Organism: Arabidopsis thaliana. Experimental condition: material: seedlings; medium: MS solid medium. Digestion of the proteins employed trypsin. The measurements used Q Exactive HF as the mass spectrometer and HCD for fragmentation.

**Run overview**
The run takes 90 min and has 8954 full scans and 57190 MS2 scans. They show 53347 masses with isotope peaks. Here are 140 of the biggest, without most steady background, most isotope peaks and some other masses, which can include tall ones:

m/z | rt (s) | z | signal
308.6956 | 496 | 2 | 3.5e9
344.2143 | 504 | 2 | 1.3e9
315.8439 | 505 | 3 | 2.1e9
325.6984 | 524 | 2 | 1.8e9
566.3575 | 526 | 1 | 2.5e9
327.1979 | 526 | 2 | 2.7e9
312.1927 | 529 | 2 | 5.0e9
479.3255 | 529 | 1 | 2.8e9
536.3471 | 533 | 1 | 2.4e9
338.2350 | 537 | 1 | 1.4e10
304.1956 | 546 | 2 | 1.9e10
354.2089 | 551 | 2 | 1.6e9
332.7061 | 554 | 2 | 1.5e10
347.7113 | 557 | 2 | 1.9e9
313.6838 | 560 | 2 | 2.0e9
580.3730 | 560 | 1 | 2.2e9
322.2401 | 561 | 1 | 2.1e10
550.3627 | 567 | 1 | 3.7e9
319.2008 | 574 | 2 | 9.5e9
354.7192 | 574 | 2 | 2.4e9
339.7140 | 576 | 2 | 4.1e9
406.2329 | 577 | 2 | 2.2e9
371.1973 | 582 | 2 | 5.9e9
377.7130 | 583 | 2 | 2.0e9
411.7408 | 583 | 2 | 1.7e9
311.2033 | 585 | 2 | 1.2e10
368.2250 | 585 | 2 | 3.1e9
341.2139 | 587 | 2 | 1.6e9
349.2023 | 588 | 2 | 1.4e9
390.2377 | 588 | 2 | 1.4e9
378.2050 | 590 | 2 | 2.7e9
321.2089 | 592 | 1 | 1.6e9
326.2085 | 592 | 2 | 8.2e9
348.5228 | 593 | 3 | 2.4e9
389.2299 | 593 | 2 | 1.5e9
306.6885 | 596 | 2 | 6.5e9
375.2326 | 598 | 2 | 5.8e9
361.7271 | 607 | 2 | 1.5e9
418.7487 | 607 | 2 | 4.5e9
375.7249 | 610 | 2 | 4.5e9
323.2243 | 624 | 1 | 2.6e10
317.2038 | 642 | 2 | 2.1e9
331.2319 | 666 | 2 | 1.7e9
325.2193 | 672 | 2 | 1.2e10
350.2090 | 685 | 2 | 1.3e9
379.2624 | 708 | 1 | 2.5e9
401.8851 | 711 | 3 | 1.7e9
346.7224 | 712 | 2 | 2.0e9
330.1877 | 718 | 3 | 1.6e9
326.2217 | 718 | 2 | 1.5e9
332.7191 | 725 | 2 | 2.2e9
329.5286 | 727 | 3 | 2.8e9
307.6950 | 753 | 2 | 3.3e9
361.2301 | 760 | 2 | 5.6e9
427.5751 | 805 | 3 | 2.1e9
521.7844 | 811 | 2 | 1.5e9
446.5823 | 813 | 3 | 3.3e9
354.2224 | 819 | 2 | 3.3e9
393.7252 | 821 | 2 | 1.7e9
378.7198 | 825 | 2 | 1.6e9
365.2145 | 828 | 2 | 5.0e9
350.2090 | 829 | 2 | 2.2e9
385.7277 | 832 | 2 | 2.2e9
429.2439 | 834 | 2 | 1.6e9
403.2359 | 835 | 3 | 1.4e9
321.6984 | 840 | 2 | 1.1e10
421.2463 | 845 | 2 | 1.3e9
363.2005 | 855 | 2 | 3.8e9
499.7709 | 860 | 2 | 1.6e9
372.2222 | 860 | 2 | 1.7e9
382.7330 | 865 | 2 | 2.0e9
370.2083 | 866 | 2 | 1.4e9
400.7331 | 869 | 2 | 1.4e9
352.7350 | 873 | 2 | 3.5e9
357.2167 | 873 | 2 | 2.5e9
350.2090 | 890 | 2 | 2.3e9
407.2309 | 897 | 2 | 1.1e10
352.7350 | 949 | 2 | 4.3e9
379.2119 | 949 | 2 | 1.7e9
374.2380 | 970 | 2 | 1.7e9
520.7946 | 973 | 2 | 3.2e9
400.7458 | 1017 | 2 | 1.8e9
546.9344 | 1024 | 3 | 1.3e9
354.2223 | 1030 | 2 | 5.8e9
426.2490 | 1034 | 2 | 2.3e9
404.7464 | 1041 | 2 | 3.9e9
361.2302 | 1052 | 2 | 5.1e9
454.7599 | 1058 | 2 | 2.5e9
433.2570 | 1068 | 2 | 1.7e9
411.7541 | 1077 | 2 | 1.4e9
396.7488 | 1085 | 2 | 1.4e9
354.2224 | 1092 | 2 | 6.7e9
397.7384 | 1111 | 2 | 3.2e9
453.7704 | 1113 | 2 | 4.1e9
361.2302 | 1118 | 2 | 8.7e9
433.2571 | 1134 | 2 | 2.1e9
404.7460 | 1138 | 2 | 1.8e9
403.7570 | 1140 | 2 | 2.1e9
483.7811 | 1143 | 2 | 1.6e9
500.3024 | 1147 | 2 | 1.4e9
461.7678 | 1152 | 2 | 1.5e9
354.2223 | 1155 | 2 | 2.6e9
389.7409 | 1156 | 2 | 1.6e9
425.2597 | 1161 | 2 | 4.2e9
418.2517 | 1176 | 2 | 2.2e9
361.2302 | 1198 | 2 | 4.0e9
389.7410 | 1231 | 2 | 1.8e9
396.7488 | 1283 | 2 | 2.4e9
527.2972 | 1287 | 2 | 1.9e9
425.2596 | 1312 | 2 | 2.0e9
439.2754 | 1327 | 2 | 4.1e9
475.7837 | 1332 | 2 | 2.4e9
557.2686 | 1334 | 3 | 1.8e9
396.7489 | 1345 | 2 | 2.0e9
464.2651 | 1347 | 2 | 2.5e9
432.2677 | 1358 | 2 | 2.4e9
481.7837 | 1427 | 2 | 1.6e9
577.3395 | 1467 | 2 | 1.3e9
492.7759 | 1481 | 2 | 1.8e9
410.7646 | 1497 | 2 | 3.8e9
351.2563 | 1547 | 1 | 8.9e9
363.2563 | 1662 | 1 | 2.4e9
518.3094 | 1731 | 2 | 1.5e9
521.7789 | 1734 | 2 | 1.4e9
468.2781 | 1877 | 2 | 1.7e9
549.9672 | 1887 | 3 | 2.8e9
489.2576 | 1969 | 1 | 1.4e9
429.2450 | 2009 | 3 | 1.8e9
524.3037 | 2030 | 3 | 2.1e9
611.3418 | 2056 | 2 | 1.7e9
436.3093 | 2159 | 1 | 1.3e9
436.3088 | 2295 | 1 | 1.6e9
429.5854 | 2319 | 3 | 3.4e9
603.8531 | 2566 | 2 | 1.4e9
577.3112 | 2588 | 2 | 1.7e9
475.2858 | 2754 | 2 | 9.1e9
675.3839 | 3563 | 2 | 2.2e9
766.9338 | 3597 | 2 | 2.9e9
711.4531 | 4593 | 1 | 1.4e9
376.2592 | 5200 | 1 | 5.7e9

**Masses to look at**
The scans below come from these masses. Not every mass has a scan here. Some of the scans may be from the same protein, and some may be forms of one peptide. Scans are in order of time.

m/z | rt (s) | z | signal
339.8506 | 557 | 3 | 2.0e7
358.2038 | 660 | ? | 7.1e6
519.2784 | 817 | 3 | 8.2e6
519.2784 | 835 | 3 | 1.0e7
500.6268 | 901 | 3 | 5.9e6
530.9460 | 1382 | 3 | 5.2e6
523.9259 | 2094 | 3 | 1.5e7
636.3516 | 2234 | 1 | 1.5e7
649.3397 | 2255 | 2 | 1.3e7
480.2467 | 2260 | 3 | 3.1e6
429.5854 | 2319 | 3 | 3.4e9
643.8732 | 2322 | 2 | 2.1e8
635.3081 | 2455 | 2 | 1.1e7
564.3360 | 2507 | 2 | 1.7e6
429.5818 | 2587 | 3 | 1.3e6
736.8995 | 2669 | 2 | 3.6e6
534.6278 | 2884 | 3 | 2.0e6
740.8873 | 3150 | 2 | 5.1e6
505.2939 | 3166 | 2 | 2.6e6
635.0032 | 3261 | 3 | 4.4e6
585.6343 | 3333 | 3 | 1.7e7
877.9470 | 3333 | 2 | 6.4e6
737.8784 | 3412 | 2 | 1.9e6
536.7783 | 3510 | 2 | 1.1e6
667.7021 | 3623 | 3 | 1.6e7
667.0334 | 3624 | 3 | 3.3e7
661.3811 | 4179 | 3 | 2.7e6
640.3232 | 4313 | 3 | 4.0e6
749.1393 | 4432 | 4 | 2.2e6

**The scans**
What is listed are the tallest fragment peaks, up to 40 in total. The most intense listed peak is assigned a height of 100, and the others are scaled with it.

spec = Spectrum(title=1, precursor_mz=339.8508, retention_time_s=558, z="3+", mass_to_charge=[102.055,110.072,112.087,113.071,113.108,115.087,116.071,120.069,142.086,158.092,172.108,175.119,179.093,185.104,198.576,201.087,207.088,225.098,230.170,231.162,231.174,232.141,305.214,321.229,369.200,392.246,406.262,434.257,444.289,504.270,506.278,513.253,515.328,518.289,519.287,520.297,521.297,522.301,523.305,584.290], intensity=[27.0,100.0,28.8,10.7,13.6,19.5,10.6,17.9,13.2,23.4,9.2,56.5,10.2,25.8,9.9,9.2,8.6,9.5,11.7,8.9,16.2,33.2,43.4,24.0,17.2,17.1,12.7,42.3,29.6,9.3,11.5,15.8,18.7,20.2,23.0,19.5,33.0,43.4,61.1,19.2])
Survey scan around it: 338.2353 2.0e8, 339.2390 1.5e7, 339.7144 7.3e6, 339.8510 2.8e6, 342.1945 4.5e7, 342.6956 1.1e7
Likeliest peptide: [TMTpro]-EAGSHGR - 0.98
Assignments: E immonium = 102.06; H immonium = 110.07; R-NH3 immonium = 112.09; y1-NH3 = 158.09; y1 = 175.12; y3 2+ = 185.10; y2 = 232.14; whole tag = 305.21; y3 = 369.20; a1 = 406.26; b1 = 434.26; y5 = 513.25; y6 = 584.29

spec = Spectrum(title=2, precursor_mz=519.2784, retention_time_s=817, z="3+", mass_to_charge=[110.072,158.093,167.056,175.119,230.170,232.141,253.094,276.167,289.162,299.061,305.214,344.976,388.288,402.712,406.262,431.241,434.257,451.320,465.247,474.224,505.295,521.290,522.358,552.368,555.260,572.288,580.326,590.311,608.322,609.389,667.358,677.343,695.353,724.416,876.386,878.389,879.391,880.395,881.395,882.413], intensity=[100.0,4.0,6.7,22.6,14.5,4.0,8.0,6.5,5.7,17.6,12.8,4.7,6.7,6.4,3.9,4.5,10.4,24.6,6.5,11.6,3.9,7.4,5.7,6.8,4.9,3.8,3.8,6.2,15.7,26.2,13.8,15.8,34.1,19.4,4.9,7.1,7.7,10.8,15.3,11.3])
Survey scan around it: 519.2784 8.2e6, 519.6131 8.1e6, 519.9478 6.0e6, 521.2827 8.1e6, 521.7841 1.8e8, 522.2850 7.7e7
Likeliest peptide: [TMTpro]-ESSSHN[Deamidated]GTK[TMTpro] - 0.99
Assignments: H immonium = 110.07; internal HN[Deamidated] = 253.09; whole tag = 305.21; a1 = 406.26; y5 2+ = 431.24; b1 = 434.26; y1 = 451.32; b6 2+ = 474.22; b2 = 521.29; y2 = 552.37; a3 = 580.33; b3-H2O = 590.31; b3 = 608.32; y3 = 609.39; a4 = 667.36; b4-H2O = 677.34; b4 = 695.35; y4 = 724.42

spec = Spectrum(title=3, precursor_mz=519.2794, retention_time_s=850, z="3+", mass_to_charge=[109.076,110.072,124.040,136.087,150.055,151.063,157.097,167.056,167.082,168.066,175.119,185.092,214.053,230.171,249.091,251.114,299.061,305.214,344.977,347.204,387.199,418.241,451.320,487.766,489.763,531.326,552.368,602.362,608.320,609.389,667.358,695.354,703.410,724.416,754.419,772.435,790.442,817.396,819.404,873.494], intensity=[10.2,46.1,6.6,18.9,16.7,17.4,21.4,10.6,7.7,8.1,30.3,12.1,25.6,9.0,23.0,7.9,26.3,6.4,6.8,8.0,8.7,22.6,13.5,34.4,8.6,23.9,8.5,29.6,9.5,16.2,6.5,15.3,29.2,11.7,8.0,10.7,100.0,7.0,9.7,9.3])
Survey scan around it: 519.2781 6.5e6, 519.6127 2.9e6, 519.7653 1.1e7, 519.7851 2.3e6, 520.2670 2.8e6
Same precursor as scan 2. The peaks in common include that scan's b3, b4, y1, y2, y3 and y4.
Likeliest peptide: [TMTpro]-ESSSHN[Deamidated]GTK[TMTpro] - 0.90
Assignments: H immonium = 110.07; whole tag = 305.21; y1 = 451.32; y2 = 552.37; b3 = 608.32; y3 = 609.39; a4 = 667.36; b4 = 695.35; y4 = 724.42

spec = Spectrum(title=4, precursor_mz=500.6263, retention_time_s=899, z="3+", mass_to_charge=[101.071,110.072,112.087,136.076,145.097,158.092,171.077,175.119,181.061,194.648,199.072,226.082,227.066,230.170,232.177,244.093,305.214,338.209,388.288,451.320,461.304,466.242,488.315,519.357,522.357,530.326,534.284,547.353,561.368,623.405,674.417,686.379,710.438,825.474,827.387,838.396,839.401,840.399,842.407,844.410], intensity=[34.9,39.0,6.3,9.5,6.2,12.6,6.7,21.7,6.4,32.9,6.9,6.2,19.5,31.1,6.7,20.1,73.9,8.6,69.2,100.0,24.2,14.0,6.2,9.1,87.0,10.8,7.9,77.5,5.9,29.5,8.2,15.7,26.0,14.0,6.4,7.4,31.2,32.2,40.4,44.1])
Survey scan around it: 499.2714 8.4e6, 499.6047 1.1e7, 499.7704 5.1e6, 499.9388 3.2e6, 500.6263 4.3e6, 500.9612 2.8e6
Likeliest peptide: NK[TMTpro]QDSTAK[TMTpro] - 0.99
Assignments: Q immonium = 101.07; whole tag = 305.21; b3 2+ = 338.21; y1 = 451.32; a2 = 519.36; y2 = 522.36; b2-NH3 = 530.33; b2 = 547.35; y3 = 623.41; y4 = 710.44

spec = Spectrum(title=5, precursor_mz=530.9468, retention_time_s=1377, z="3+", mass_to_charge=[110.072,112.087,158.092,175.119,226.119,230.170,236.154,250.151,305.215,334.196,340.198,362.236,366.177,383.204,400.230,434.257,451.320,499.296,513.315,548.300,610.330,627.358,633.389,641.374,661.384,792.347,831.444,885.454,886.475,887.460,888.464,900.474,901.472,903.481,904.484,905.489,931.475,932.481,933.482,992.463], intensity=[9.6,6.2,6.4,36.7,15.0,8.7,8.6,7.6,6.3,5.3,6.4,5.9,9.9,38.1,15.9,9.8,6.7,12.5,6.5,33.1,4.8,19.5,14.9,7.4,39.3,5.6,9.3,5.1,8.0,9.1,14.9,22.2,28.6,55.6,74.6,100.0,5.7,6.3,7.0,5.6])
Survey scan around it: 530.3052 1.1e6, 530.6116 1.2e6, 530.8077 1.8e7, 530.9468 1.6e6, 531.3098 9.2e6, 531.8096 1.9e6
Likeliest peptide: [TMTpro]-GHVSLSEEQGSR picked at isotope +1 - 0.65
Assignments: H immonium = 110.07; R-NH3 immonium = 112.09; y1-NH3 = 158.09; y1 = 175.12; b2 2+ = 250.15; whole tag = 305.22; b4-H2O 2+ = 334.20; b1 = 362.24; b6-H2O 2+ = 434.26; b2 = 499.30; y7 = 792.35; y9 = 992.46

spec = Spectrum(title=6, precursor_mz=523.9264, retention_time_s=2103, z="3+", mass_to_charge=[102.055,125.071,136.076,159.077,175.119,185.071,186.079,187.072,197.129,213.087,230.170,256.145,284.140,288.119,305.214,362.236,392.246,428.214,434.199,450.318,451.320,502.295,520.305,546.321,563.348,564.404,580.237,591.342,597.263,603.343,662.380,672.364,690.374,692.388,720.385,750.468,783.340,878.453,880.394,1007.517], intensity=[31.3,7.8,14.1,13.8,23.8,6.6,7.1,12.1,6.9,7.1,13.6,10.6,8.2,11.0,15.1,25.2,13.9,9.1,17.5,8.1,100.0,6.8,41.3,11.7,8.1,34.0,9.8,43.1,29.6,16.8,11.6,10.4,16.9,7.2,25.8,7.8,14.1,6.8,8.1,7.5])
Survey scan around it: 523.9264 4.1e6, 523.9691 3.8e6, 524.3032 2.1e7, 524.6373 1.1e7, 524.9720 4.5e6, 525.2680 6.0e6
Likeliest peptide: [TMTpro]-GPSGSPWYGSDR - 0.99
Assignments: Y immonium = 136.08; y1 = 175.12; whole tag = 305.21; b1 = 362.24; y4 = 434.20; b3 = 546.32; y5-NH3 = 580.24; y5 = 597.26; b4 = 603.34; a5 = 662.38; b5-H2O = 672.36; b5 = 690.37; y6 = 783.34; y7 = 880.39
Likely also present: [TMTpro]-SQAETGEIK[TMTpro] (3+, m/z 524.30): y1 = 451.32; b2 = 520.31; y2 = 564.40; b3 = 591.34; b4 = 720.39; y4 = 750.47; b6 = 878.45

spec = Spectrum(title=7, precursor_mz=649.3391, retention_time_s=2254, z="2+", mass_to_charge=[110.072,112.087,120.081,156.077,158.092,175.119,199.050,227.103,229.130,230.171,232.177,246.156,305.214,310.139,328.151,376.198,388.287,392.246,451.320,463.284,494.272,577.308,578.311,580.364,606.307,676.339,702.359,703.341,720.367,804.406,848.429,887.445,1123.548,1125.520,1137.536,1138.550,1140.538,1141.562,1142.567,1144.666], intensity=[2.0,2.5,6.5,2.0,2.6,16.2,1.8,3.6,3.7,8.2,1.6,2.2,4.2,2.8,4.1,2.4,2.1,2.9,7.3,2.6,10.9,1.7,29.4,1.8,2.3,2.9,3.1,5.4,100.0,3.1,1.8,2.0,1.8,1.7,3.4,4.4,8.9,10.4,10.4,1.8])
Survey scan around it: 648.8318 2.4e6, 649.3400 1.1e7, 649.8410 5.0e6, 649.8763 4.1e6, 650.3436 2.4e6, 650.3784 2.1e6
Likeliest peptide: [TMTpro]-SADPETFAR - 0.99
Assignments: R-NH3 immonium = 112.09; F immonium = 120.08; y1-NH3 = 158.09; y1 = 175.12; internal PE = 227.10; y2-NH3 = 229.13; y2 = 246.16; whole tag = 305.21; internal PET-H2O = 310.14; internal PET = 328.15; y3-NH3 = 376.20; b1 = 392.25; b2 = 463.28; y4 = 494.27; b3 = 578.31; y6-H2O = 702.36; y6-NH3 = 703.34; y6 = 720.37; b5 = 804.41; b6-H2O = 887.45

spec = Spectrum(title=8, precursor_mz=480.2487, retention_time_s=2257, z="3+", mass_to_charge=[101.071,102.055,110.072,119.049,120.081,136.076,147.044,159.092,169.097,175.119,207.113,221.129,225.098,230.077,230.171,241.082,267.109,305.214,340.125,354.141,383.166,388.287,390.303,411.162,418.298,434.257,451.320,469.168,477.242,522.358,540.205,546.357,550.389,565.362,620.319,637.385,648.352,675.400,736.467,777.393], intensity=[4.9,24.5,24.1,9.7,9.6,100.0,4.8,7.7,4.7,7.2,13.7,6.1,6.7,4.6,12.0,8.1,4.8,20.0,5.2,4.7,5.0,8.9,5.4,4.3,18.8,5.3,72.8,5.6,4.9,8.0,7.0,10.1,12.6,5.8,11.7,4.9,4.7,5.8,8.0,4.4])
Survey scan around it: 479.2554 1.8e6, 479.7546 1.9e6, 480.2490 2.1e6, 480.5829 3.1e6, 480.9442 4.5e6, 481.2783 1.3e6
Likeliest peptide: no reliable match

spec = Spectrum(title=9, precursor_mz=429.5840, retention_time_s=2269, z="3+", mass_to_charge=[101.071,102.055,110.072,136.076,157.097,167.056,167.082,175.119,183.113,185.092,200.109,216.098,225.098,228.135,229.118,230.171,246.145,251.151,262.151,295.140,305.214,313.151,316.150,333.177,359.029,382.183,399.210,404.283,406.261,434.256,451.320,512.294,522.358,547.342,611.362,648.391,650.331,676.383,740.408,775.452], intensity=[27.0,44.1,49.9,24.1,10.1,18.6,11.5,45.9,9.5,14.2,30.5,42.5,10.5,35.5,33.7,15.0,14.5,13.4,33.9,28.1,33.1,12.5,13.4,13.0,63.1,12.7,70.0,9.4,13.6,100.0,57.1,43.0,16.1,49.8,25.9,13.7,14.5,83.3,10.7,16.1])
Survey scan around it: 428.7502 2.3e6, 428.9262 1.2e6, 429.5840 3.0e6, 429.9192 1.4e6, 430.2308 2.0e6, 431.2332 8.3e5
Likeliest peptide: [TMTpro]-ELEVIHSR - 0.99
Assignments: E immonium = 102.06; H immonium = 110.07; y1 = 175.12; y3 2+ = 200.11; internal HS = 225.10; internal EV = 229.12; internal IH = 251.15; y2 = 262.15; whole tag = 305.21; y3-NH3 = 382.18; y3 = 399.21; a1 = 406.26; b1 = 434.26; y4 = 512.29; b2 = 547.34; y5 = 611.36; a3 = 648.39; b3 = 676.38; y6 = 740.41; b4 = 775.45

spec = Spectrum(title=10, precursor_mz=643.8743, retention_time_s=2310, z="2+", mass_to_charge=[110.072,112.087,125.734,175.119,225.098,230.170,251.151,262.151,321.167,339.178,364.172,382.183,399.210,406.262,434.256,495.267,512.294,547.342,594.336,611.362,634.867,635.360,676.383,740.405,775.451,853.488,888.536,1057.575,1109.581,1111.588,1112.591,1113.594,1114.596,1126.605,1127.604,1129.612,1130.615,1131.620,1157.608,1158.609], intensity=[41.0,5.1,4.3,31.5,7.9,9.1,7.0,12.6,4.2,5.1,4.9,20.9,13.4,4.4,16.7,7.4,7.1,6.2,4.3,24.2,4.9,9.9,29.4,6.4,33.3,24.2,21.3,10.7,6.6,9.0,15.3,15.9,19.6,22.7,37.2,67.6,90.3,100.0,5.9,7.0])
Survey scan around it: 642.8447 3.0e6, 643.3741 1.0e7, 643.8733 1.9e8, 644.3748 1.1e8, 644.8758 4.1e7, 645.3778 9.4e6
Same neutral mass as scan 9, at another charge. The peaks in common include scan 9's b3, b4, y1, y2, y3, y4, y5 and y6.
Likeliest peptide: [TMTpro]-ELEVIHSR - 0.99
Assignments: H immonium = 110.07; R-NH3 immonium = 112.09; y1 = 175.12; internal HS = 225.10; internal IH = 251.15; y2 = 262.15; y3-NH3 = 382.18; y3 = 399.21; a1 = 406.26; b1 = 434.26; y4-NH3 = 495.27; y4 = 512.29; b2 = 547.34; y5-NH3 = 594.34; y5 = 611.36; precursor-H2O 2+ = 634.87; precursor-NH3 2+ = 635.36; b3 = 676.38; y6 = 740.41; b4 = 775.45; y7 = 853.49; b5 = 888.54

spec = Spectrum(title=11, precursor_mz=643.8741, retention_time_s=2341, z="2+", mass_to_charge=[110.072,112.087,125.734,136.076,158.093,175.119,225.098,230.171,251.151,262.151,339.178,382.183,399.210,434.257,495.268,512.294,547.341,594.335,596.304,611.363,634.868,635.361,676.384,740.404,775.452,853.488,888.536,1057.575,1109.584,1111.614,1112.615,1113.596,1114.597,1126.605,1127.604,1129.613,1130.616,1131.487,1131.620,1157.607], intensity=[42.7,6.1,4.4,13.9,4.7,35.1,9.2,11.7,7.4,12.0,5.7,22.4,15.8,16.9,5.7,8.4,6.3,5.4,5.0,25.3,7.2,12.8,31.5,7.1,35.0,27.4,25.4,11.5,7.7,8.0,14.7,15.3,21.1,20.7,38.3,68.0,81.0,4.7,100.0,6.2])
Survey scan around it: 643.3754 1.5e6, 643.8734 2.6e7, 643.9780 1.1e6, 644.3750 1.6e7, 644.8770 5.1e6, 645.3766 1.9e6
Same precursor as scan 10. The peaks in common include scan 10's b5, y1, y2, y3, y4, y5, y6 and y7.
Likeliest peptide: [TMTpro]-ELEVIHSR - 0.99
Assignments: H immonium = 110.07; R-NH3 immonium = 112.09; y1-NH3 = 158.09; y1 = 175.12; internal HS = 225.10; internal IH = 251.15; y2 = 262.15; y3-NH3 = 382.18; y3 = 399.21; b1 = 434.26; y4-NH3 = 495.27; y4 = 512.29; b2 = 547.34; y5-NH3 = 594.34; y5 = 611.36; precursor-H2O 2+ = 634.87; precursor-NH3 2+ = 635.36; b3 = 676.38; y6 = 740.40; b4 = 775.45; y7 = 853.49; b5 = 888.54

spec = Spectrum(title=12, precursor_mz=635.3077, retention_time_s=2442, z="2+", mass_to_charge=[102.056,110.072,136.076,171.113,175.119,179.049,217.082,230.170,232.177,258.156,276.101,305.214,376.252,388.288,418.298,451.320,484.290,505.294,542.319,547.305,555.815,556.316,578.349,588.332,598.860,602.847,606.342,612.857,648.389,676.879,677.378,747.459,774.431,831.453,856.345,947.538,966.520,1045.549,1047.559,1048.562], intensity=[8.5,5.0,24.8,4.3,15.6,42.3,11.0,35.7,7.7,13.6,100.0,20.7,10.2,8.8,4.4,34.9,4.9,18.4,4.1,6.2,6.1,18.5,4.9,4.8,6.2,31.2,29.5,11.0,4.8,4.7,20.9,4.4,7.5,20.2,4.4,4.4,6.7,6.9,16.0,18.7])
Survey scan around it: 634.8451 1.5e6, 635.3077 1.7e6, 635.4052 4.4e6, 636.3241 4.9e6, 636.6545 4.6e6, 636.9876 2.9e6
Likeliest peptide: [TMTpro]-AETPAGYPC[Carbamidomethyl] - 0.99
Assignments: E immonium = 102.06; Y immonium = 136.08; y1 = 179.05; y2 = 276.10; whole tag = 305.21; b1 = 376.25; b2 = 505.29; a3 = 578.35; b3-H2O = 588.33; b3 = 606.34; b5 = 774.43; b6 = 831.45

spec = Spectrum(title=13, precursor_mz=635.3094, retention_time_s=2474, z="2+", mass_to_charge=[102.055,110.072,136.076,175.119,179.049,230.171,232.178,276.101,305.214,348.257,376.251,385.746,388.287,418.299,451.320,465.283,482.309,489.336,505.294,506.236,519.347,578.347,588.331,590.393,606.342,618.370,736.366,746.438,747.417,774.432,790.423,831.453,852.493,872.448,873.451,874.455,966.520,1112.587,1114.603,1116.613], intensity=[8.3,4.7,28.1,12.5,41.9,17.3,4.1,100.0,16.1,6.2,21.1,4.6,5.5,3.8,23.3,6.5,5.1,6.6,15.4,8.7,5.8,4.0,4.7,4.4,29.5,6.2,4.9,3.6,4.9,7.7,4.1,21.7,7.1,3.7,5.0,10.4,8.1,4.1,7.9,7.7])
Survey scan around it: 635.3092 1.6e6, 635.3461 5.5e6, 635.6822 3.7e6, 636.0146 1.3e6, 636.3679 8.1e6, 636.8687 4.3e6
The same precursor as scan 12. The peaks in common include that scan's b1, b2, b3, b5, b6, y1 and y2.
Likeliest peptide: [TMTpro]-AETPAGYPC[Carbamidomethyl] - 0.99
Assignments: E immonium = 102.06; Y immonium = 136.08; y1 = 179.05; y2 = 276.10; whole tag = 305.21; a1 = 348.26; b1 = 376.25; b2 = 505.29; a3 = 578.35; b3-H2O = 588.33; b3 = 606.34; a5 = 746.44; b5 = 774.43; b6 = 831.45

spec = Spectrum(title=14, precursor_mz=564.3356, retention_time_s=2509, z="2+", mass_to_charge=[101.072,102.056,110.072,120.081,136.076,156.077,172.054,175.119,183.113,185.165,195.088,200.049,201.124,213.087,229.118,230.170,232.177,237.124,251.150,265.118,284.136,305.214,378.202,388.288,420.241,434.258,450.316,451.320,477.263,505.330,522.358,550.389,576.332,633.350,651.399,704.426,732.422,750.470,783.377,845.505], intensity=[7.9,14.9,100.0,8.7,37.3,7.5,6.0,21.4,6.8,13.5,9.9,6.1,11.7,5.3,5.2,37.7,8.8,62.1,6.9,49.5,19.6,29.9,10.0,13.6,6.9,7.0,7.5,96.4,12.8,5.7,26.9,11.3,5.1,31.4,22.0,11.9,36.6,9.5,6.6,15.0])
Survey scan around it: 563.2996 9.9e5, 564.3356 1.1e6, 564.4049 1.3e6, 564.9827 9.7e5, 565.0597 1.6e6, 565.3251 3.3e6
Likeliest peptide: TYLVEAK[TMTpro] - 0.98
Assignments: E immonium = 102.06; Y immonium = 136.08; internal VE-CO = 201.12; internal VE = 229.12; a2 = 237.12; b2 = 265.12; whole tag = 305.21; b3 = 378.20; y1 = 451.32; y2-NH3 = 505.33; y2 = 522.36; y3 = 651.40; y4 = 750.47

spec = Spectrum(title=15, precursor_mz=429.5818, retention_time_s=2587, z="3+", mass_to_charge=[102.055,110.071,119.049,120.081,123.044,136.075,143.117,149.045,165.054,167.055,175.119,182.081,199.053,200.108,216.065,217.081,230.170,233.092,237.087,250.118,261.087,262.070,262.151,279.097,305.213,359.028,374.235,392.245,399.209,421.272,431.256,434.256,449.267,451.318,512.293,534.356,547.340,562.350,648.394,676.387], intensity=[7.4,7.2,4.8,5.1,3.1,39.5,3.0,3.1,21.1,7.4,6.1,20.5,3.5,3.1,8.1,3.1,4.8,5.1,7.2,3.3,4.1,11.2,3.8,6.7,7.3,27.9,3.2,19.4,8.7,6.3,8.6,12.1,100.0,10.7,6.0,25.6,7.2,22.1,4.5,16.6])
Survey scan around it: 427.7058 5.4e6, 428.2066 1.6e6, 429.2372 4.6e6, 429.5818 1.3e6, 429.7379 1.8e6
The same precursor as scan 9, but 5 min later. The peaks in common include that scan's b1, b2, b3, y1, y2, y3, y3 2+ and y4.
Likeliest peptide: [TMTpro]-ELEVIHSR - 0.90
Assignments: E immonium = 102.06; H immonium = 110.07; y1 = 175.12; y3 2+ = 200.11; y2 = 262.15; whole tag = 305.21; y3 = 399.21; b1 = 434.26; y4 = 512.29; b2 = 547.34; b3 = 676.39

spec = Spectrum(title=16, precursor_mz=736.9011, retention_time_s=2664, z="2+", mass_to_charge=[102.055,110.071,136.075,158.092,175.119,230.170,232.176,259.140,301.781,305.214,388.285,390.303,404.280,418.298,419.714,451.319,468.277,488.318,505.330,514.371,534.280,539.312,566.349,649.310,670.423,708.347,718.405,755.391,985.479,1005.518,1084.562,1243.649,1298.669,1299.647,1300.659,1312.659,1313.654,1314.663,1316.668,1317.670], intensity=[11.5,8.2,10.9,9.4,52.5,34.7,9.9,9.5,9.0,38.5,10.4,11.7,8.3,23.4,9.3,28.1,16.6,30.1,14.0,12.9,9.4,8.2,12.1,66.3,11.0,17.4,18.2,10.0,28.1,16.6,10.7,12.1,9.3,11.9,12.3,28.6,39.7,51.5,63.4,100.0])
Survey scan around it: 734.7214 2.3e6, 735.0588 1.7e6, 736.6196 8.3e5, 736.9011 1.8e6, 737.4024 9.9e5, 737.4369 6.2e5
Likeliest peptide: [TMTpro]-YASETEVITR - 0.99
Assignments: E immonium = 102.06; Y immonium = 136.08; y1-NH3 = 158.09; y1 = 175.12; y2-NH3 = 259.14; whole tag = 305.21; b1 = 468.28; y4 = 488.32; b2 = 539.31; y6 = 718.41; b4 = 755.39; b6 = 985.48; y9 = 1005.52; b7 = 1084.56; b9 = 1298.67

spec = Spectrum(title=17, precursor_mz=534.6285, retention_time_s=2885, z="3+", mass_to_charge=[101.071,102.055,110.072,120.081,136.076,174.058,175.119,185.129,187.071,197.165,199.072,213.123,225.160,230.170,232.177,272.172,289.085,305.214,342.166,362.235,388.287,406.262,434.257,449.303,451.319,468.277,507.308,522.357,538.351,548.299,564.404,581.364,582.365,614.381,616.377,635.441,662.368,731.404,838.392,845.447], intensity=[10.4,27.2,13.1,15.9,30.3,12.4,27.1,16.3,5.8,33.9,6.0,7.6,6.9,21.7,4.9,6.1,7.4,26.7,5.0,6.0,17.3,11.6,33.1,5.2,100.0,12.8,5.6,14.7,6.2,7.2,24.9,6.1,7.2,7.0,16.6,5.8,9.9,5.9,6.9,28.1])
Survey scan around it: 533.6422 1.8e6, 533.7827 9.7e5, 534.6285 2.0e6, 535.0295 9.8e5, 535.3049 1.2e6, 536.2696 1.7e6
Likeliest peptide: [TMTpro]-EMSGEELAK[TMTpro] - 0.85
Assignments: E immonium = 102.06; whole tag = 305.21; a1 = 406.26; b1 = 434.26; y1 = 451.32; y2 = 522.36; y3 = 635.44; b5 = 838.39

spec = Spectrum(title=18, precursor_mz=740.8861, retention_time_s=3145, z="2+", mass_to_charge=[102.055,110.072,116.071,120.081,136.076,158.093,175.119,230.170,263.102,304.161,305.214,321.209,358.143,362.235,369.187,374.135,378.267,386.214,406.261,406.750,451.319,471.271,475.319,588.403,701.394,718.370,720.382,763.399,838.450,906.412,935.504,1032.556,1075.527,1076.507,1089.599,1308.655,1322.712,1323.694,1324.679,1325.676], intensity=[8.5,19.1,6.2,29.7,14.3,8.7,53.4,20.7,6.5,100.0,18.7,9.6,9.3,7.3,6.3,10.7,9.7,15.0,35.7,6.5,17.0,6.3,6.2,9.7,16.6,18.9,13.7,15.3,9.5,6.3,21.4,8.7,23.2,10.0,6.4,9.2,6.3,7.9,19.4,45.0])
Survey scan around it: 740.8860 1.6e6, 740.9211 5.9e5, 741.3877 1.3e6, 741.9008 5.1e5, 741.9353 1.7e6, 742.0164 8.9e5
Likeliest peptide: [TMTpro]-TPMEISVDER - 0.90
Assignments: E immonium = 102.06; y1-NH3 = 158.09; y1 = 175.12; y2 = 304.16; whole tag = 305.21; internal PME = 358.14; a1 = 378.27; b1 = 406.26; a2 = 475.32; y6 = 718.37; b4 = 763.40

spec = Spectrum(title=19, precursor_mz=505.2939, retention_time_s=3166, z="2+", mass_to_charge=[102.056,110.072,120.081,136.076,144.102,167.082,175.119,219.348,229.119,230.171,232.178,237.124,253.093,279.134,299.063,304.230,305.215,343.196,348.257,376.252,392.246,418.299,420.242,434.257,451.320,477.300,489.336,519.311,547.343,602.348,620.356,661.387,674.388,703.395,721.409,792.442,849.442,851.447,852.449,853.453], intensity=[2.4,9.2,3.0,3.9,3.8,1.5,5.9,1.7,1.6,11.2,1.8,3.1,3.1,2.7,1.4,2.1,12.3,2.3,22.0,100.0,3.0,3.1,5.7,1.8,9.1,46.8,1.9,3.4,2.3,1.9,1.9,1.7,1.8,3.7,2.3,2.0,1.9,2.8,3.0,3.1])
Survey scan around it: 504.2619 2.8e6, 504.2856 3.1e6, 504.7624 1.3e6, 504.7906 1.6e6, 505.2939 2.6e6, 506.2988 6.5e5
Likeliest peptide: no peptide assigned

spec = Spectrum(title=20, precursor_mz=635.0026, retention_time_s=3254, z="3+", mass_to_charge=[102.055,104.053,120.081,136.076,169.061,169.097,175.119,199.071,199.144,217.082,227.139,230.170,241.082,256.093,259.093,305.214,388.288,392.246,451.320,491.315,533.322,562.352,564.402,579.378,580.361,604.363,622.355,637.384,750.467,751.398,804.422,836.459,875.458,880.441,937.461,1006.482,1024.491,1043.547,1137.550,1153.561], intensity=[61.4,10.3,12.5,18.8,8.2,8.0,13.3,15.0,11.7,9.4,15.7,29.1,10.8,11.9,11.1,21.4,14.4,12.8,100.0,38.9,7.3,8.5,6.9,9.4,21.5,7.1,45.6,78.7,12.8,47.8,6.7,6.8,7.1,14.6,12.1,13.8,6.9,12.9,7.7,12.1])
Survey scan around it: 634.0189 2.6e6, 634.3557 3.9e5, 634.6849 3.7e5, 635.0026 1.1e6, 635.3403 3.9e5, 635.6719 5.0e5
Likeliest peptide: [TMTpro]-SVMEEGSEIGEK[TMTpro] - 0.99
Assignments: E immonium = 102.06; M immonium = 104.05; internal SE-H2O = 199.07; internal SE = 217.08; internal EE-H2O = 241.08; internal EE = 259.09; whole tag = 305.21; b1 = 392.25; y1 = 451.32; b2 = 491.32; y2-H2O = 562.35; y2 = 580.36; b3 = 622.36; y3 = 637.38; y4 = 750.47; b4 = 751.40; b5 = 880.44; b6 = 937.46; b7-H2O = 1006.48; b7 = 1024.49

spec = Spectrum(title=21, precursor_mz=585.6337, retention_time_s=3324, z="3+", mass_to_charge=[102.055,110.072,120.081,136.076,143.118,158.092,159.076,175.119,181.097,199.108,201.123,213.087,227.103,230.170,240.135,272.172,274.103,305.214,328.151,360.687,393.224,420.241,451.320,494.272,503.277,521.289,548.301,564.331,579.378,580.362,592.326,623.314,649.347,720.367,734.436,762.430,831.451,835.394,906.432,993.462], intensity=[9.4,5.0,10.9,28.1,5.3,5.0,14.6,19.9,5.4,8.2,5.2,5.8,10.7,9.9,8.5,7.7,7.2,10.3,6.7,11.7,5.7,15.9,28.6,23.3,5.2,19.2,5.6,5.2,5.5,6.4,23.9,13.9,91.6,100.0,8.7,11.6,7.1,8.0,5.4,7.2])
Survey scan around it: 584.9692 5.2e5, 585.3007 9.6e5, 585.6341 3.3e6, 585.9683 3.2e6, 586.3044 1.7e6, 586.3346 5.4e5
Against scan 7, this peptide measures about 457.22 Da heavier. The peaks in common include scan 7's y1, y4 and y6.
Likeliest peptide: [TMTpro]-DTAGLSADPETFAR - 0.99
Assignments: E immonium = 102.06; F immonium = 120.08; y1-NH3 = 158.09; internal SA = 159.08; y1 = 175.12; internal PE-CO = 199.11; internal LS = 201.12; internal DP = 213.09; internal PE = 227.10; internal SAD = 274.10; whole tag = 305.21; internal PET = 328.15; y6 2+ = 360.69; y3 = 393.22; b1 = 420.24; y4 = 494.27; b2-H2O = 503.28; b2 = 521.29; a3 = 564.33; b3 = 592.33; y5 = 623.31; b4 = 649.35; y6 = 720.37; a5 = 734.44; b5 = 762.43; b6-H2O = 831.45; y7 = 835.39; y8 = 906.43; y9 = 993.46

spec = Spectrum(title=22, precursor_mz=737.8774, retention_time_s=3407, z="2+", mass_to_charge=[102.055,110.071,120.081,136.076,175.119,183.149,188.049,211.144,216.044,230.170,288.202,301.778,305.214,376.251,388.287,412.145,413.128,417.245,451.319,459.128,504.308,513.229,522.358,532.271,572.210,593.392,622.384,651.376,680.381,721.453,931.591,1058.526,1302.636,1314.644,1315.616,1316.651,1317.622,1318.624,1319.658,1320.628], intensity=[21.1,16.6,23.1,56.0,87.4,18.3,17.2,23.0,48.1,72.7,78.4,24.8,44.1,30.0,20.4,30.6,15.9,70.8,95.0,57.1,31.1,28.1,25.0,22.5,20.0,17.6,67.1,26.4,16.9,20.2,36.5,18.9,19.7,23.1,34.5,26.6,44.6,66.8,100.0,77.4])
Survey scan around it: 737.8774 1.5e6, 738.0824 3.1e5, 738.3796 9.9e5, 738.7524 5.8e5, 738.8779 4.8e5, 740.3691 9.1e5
Likeliest peptide: [TMTpro]-AQFYEDEIR - 0.99
Assignments: E immonium = 102.06; F immonium = 120.08; Y immonium = 136.08; y1 = 175.12; y2 = 288.20; whole tag = 305.21; b1 = 376.25; y3 = 417.25; b2 = 504.31; y4 = 532.27; b3 = 651.38

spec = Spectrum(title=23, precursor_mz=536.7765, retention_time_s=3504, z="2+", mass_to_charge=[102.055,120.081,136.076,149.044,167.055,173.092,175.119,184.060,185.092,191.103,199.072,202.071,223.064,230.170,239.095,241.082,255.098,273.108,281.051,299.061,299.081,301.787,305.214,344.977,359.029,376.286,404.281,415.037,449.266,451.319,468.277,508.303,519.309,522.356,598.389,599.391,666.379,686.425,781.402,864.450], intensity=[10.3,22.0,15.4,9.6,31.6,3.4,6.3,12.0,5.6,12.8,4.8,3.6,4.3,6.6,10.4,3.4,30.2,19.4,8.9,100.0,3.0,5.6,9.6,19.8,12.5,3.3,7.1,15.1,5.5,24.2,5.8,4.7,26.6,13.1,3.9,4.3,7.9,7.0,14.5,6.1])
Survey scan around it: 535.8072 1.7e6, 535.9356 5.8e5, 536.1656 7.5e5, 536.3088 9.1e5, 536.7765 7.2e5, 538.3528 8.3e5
Likeliest peptide: [TMTpro]-VDFDTTA - 0.80
Assignments: F immonium = 120.08; y2-H2O = 173.09; y2 = 191.10; whole tag = 305.21; a1 = 376.29; b1 = 404.28; b2 = 519.31; b3 = 666.38; b4 = 781.40; b5-H2O = 864.45

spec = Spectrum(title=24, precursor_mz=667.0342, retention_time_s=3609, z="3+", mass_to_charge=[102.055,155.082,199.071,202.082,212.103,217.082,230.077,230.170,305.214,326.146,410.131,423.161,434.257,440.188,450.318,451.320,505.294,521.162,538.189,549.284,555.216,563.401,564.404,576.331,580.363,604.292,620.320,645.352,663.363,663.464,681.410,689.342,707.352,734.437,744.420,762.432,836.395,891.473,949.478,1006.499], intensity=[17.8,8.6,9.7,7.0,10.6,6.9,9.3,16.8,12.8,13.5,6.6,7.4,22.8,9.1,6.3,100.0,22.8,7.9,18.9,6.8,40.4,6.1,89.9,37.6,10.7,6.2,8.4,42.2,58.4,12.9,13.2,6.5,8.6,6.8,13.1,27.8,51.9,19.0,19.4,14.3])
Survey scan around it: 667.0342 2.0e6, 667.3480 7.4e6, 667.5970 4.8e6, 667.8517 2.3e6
Likeliest peptide: [TMTpro]-EDASEIIQQTEK[TMTpro] - 0.99
Assignments: E immonium = 102.06; whole tag = 305.21; b1 = 434.26; y1 = 451.32; b2 = 549.28; y2 = 580.36; b3 = 620.32; y3 = 681.41; b4-H2O = 689.34; b4 = 707.35; b5 = 836.40; b6 = 949.48

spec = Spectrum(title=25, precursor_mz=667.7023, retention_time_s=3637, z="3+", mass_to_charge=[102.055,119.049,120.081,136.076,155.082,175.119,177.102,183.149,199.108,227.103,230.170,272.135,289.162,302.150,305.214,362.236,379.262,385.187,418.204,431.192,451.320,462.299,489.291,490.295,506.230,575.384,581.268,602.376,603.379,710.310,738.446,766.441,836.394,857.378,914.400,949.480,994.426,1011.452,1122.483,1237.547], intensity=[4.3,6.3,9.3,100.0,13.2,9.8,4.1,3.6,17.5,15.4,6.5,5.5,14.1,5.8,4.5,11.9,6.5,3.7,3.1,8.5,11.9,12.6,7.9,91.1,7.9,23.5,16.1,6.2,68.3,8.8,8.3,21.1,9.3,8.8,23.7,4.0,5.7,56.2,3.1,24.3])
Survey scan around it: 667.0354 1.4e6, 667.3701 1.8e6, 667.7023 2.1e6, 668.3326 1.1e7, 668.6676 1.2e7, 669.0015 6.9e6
Likeliest peptide: [TMTpro]-EDASEIIQQTEK[TMTpro] picked at isotope +2 - 0.40
Assignments: E immonium = 102.06; whole tag = 305.21; y1 = 451.32; b5 = 836.39; b6 = 949.48

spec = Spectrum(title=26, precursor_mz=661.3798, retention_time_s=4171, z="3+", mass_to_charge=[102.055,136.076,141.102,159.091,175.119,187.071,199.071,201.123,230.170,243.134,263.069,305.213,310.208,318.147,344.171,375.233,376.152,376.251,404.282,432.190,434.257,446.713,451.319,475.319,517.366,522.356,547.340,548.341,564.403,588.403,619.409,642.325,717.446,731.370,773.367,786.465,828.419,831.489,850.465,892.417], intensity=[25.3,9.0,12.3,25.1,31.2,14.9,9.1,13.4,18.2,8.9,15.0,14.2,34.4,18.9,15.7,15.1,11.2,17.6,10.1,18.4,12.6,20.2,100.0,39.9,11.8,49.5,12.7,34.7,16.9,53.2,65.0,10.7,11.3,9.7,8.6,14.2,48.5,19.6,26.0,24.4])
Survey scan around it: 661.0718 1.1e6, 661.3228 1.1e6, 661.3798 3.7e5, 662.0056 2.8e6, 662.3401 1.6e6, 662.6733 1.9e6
Likeliest peptide: [TMTpro]-VIAENLSEEEIK[TMTpro] - 0.99
Assignments: E immonium = 102.06; whole tag = 305.21; b1 = 404.28; y1 = 451.32; b2 = 517.37; y2 = 564.40; b3 = 588.40; b4 = 717.45; b5 = 831.49

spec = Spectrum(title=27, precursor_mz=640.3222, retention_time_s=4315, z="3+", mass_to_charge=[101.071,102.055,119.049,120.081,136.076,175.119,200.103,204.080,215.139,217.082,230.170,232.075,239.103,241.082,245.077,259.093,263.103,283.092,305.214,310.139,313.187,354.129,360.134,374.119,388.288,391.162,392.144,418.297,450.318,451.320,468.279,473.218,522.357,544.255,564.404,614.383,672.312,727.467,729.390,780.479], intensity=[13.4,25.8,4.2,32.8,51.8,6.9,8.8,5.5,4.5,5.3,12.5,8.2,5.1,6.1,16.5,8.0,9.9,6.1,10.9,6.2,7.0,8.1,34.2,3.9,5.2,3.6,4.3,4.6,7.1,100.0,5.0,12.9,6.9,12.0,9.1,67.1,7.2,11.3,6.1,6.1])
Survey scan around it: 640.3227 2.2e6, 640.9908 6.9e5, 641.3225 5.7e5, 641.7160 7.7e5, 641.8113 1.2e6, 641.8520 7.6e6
Likeliest peptide: C[Carbamidomethyl]AQLAQFDEELYK[TMTpro] - 0.99
Assignments: Q immonium = 101.07; E immonium = 102.06; F immonium = 120.08; Y immonium = 136.08; internal AQ = 200.10; a2 = 204.08; internal DE-CO = 217.08; b2 = 232.08; internal EE-H2O = 241.08; internal DE = 245.08; internal EE = 259.09; internal FD = 263.10; whole tag = 305.21; internal AQL = 313.19; b3 = 360.13; internal DEE = 374.12; internal QFD = 391.16; internal FDE = 392.14; y1 = 451.32; b4 = 473.22; b5 = 544.26; y2 = 614.38; b6 = 672.31; y3 = 727.47

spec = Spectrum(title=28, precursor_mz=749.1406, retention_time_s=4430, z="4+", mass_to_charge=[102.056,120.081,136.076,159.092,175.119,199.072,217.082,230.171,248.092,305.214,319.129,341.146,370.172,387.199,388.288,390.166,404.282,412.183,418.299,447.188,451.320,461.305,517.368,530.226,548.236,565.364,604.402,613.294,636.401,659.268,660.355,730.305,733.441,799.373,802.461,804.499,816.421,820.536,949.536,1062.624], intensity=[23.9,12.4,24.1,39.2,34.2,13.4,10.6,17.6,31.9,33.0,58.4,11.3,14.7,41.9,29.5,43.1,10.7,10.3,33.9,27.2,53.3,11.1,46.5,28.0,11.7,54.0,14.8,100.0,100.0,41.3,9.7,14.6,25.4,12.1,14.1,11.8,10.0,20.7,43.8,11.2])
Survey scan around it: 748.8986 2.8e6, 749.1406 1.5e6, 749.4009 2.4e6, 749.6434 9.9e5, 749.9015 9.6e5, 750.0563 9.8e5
Likeliest peptide: [TMTpro]-IVSESEILK[TMTpro]EDDNNWPEPDR - 0.90
Assignments: E immonium = 102.06; W immonium = 159.09; y1 = 175.12; whole tag = 305.21; y3-NH3 = 370.17; y3 = 387.20; b1 = 418.30; b2 = 517.37; b3 = 604.40; y5 = 613.29; b4 = 733.44; y6 = 799.37; b5-H2O = 802.46; b9 2+ = 804.50

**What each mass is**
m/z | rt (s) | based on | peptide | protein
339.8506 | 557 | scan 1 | [TMTpro]-EAGSHGR | At5g27470
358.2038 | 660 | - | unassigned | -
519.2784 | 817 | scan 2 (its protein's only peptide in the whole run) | [TMTpro]-ESSSHN[Deamidated]GTK[TMTpro] | KEA2 (rests on one peptide)
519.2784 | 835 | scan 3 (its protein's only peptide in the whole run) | [TMTpro]-ESSSHN[Deamidated]GTK[TMTpro] | KEA2 (rests on one peptide)
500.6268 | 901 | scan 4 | NK[TMTpro]QDSTAK[TMTpro] | At5g27470
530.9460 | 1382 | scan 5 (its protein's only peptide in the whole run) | [TMTpro]-GHVSLSEEQGSR picked at isotope +1 (uncertain) | TRS130, if the peptide is right (rests on one peptide)
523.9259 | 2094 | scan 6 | [TMTpro]-GPSGSPWYGSDR | LHCB1.1 (or a close relative)
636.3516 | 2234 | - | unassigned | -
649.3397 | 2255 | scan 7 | [TMTpro]-SADPETFAR | LHCB1.1 (or a close relative)
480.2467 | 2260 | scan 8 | unassigned | -
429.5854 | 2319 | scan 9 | [TMTpro]-ELEVIHSR | LHCB1.1 (or a close relative)
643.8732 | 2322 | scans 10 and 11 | [TMTpro]-ELEVIHSR | LHCB1.1 (or a close relative)
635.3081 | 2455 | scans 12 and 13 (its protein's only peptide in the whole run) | [TMTpro]-AETPAGYPC[Carbamidomethyl] | GLP1 (rests on one peptide)
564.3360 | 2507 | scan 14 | TYLVEAK[TMTpro] | TPS27
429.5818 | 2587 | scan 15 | [TMTpro]-ELEVIHSR | LHCB1.1 (or a close relative)
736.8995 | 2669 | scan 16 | [TMTpro]-YASETEVITR | TPS27
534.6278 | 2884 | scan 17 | [TMTpro]-EMSGEELAK[TMTpro] | A3G2XYLT
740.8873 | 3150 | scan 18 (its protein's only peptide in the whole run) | [TMTpro]-TPMEISVDER | PU1 (rests on one peptide)
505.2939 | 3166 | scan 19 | unassigned | -
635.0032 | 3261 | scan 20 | [TMTpro]-SVMEEGSEIGEK[TMTpro] | A3G2XYLT
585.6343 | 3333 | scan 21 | [TMTpro]-DTAGLSADPETFAR | LHCB1.1 (or a close relative)
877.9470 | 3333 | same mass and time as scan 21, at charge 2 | [TMTpro]-DTAGLSADPETFAR | LHCB1.1 (or a close relative)
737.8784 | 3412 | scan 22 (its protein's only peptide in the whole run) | [TMTpro]-AQFYEDEIR | TRS130 (rests on one peptide)
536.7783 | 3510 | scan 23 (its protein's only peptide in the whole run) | [TMTpro]-VDFDTTA (uncertain) | ANTR4, if the peptide is right (rests on one peptide)
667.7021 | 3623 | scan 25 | [TMTpro]-EDASEIIQQTEK[TMTpro] picked at isotope +2 (only a guess) | At5g27470, if the peptide is right
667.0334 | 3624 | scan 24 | [TMTpro]-EDASEIIQQTEK[TMTpro] | At5g27470
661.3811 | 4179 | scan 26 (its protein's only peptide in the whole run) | [TMTpro]-VIAENLSEEEIK[TMTpro] | CPK29 (rests on one peptide)
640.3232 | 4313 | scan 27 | C[Carbamidomethyl]AQLAQFDEELYK[TMTpro] | At5g27470
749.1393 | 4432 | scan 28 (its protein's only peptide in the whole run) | [TMTpro]-IVSESEILK[TMTpro]EDDNNWPEPDR | MAGO (rests on one peptide)

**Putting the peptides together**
- Scans 1, 4, 24 and 27: 4 peptides of Serine--tRNA ligase, cytoplasmic (At5g27470, Q39230). These scans cover residues 71-90, 213-225 and 271-277 of its 451 residues. Scan 25 may belong here too.
- Scans 6, 7, 9, 10, 11, 15 and 21: 4 peptides of Chlorophyll a-b binding protein 2, chloroplastic (LHCB1.1, P0CJ48). These scans cover residues 44-55, 81-94 and 97-104 of its 267 residues. Each could also come from a close relative.
- Scans 14 and 16: 2 peptides of 1,8-cineole synthase 1, chloroplastic (TPS27, P0DI76). These scans cover residues 69-78 and 416-422 of its 600 residues.
- Scans 17 and 20: 2 peptides of Anthocyanidin 3-O-glucoside 2'''-O-xylosyltransferase (A3G2XYLT, Q9LVW3). These scans cover residues 165-173 and 422-433 of its 468 residues.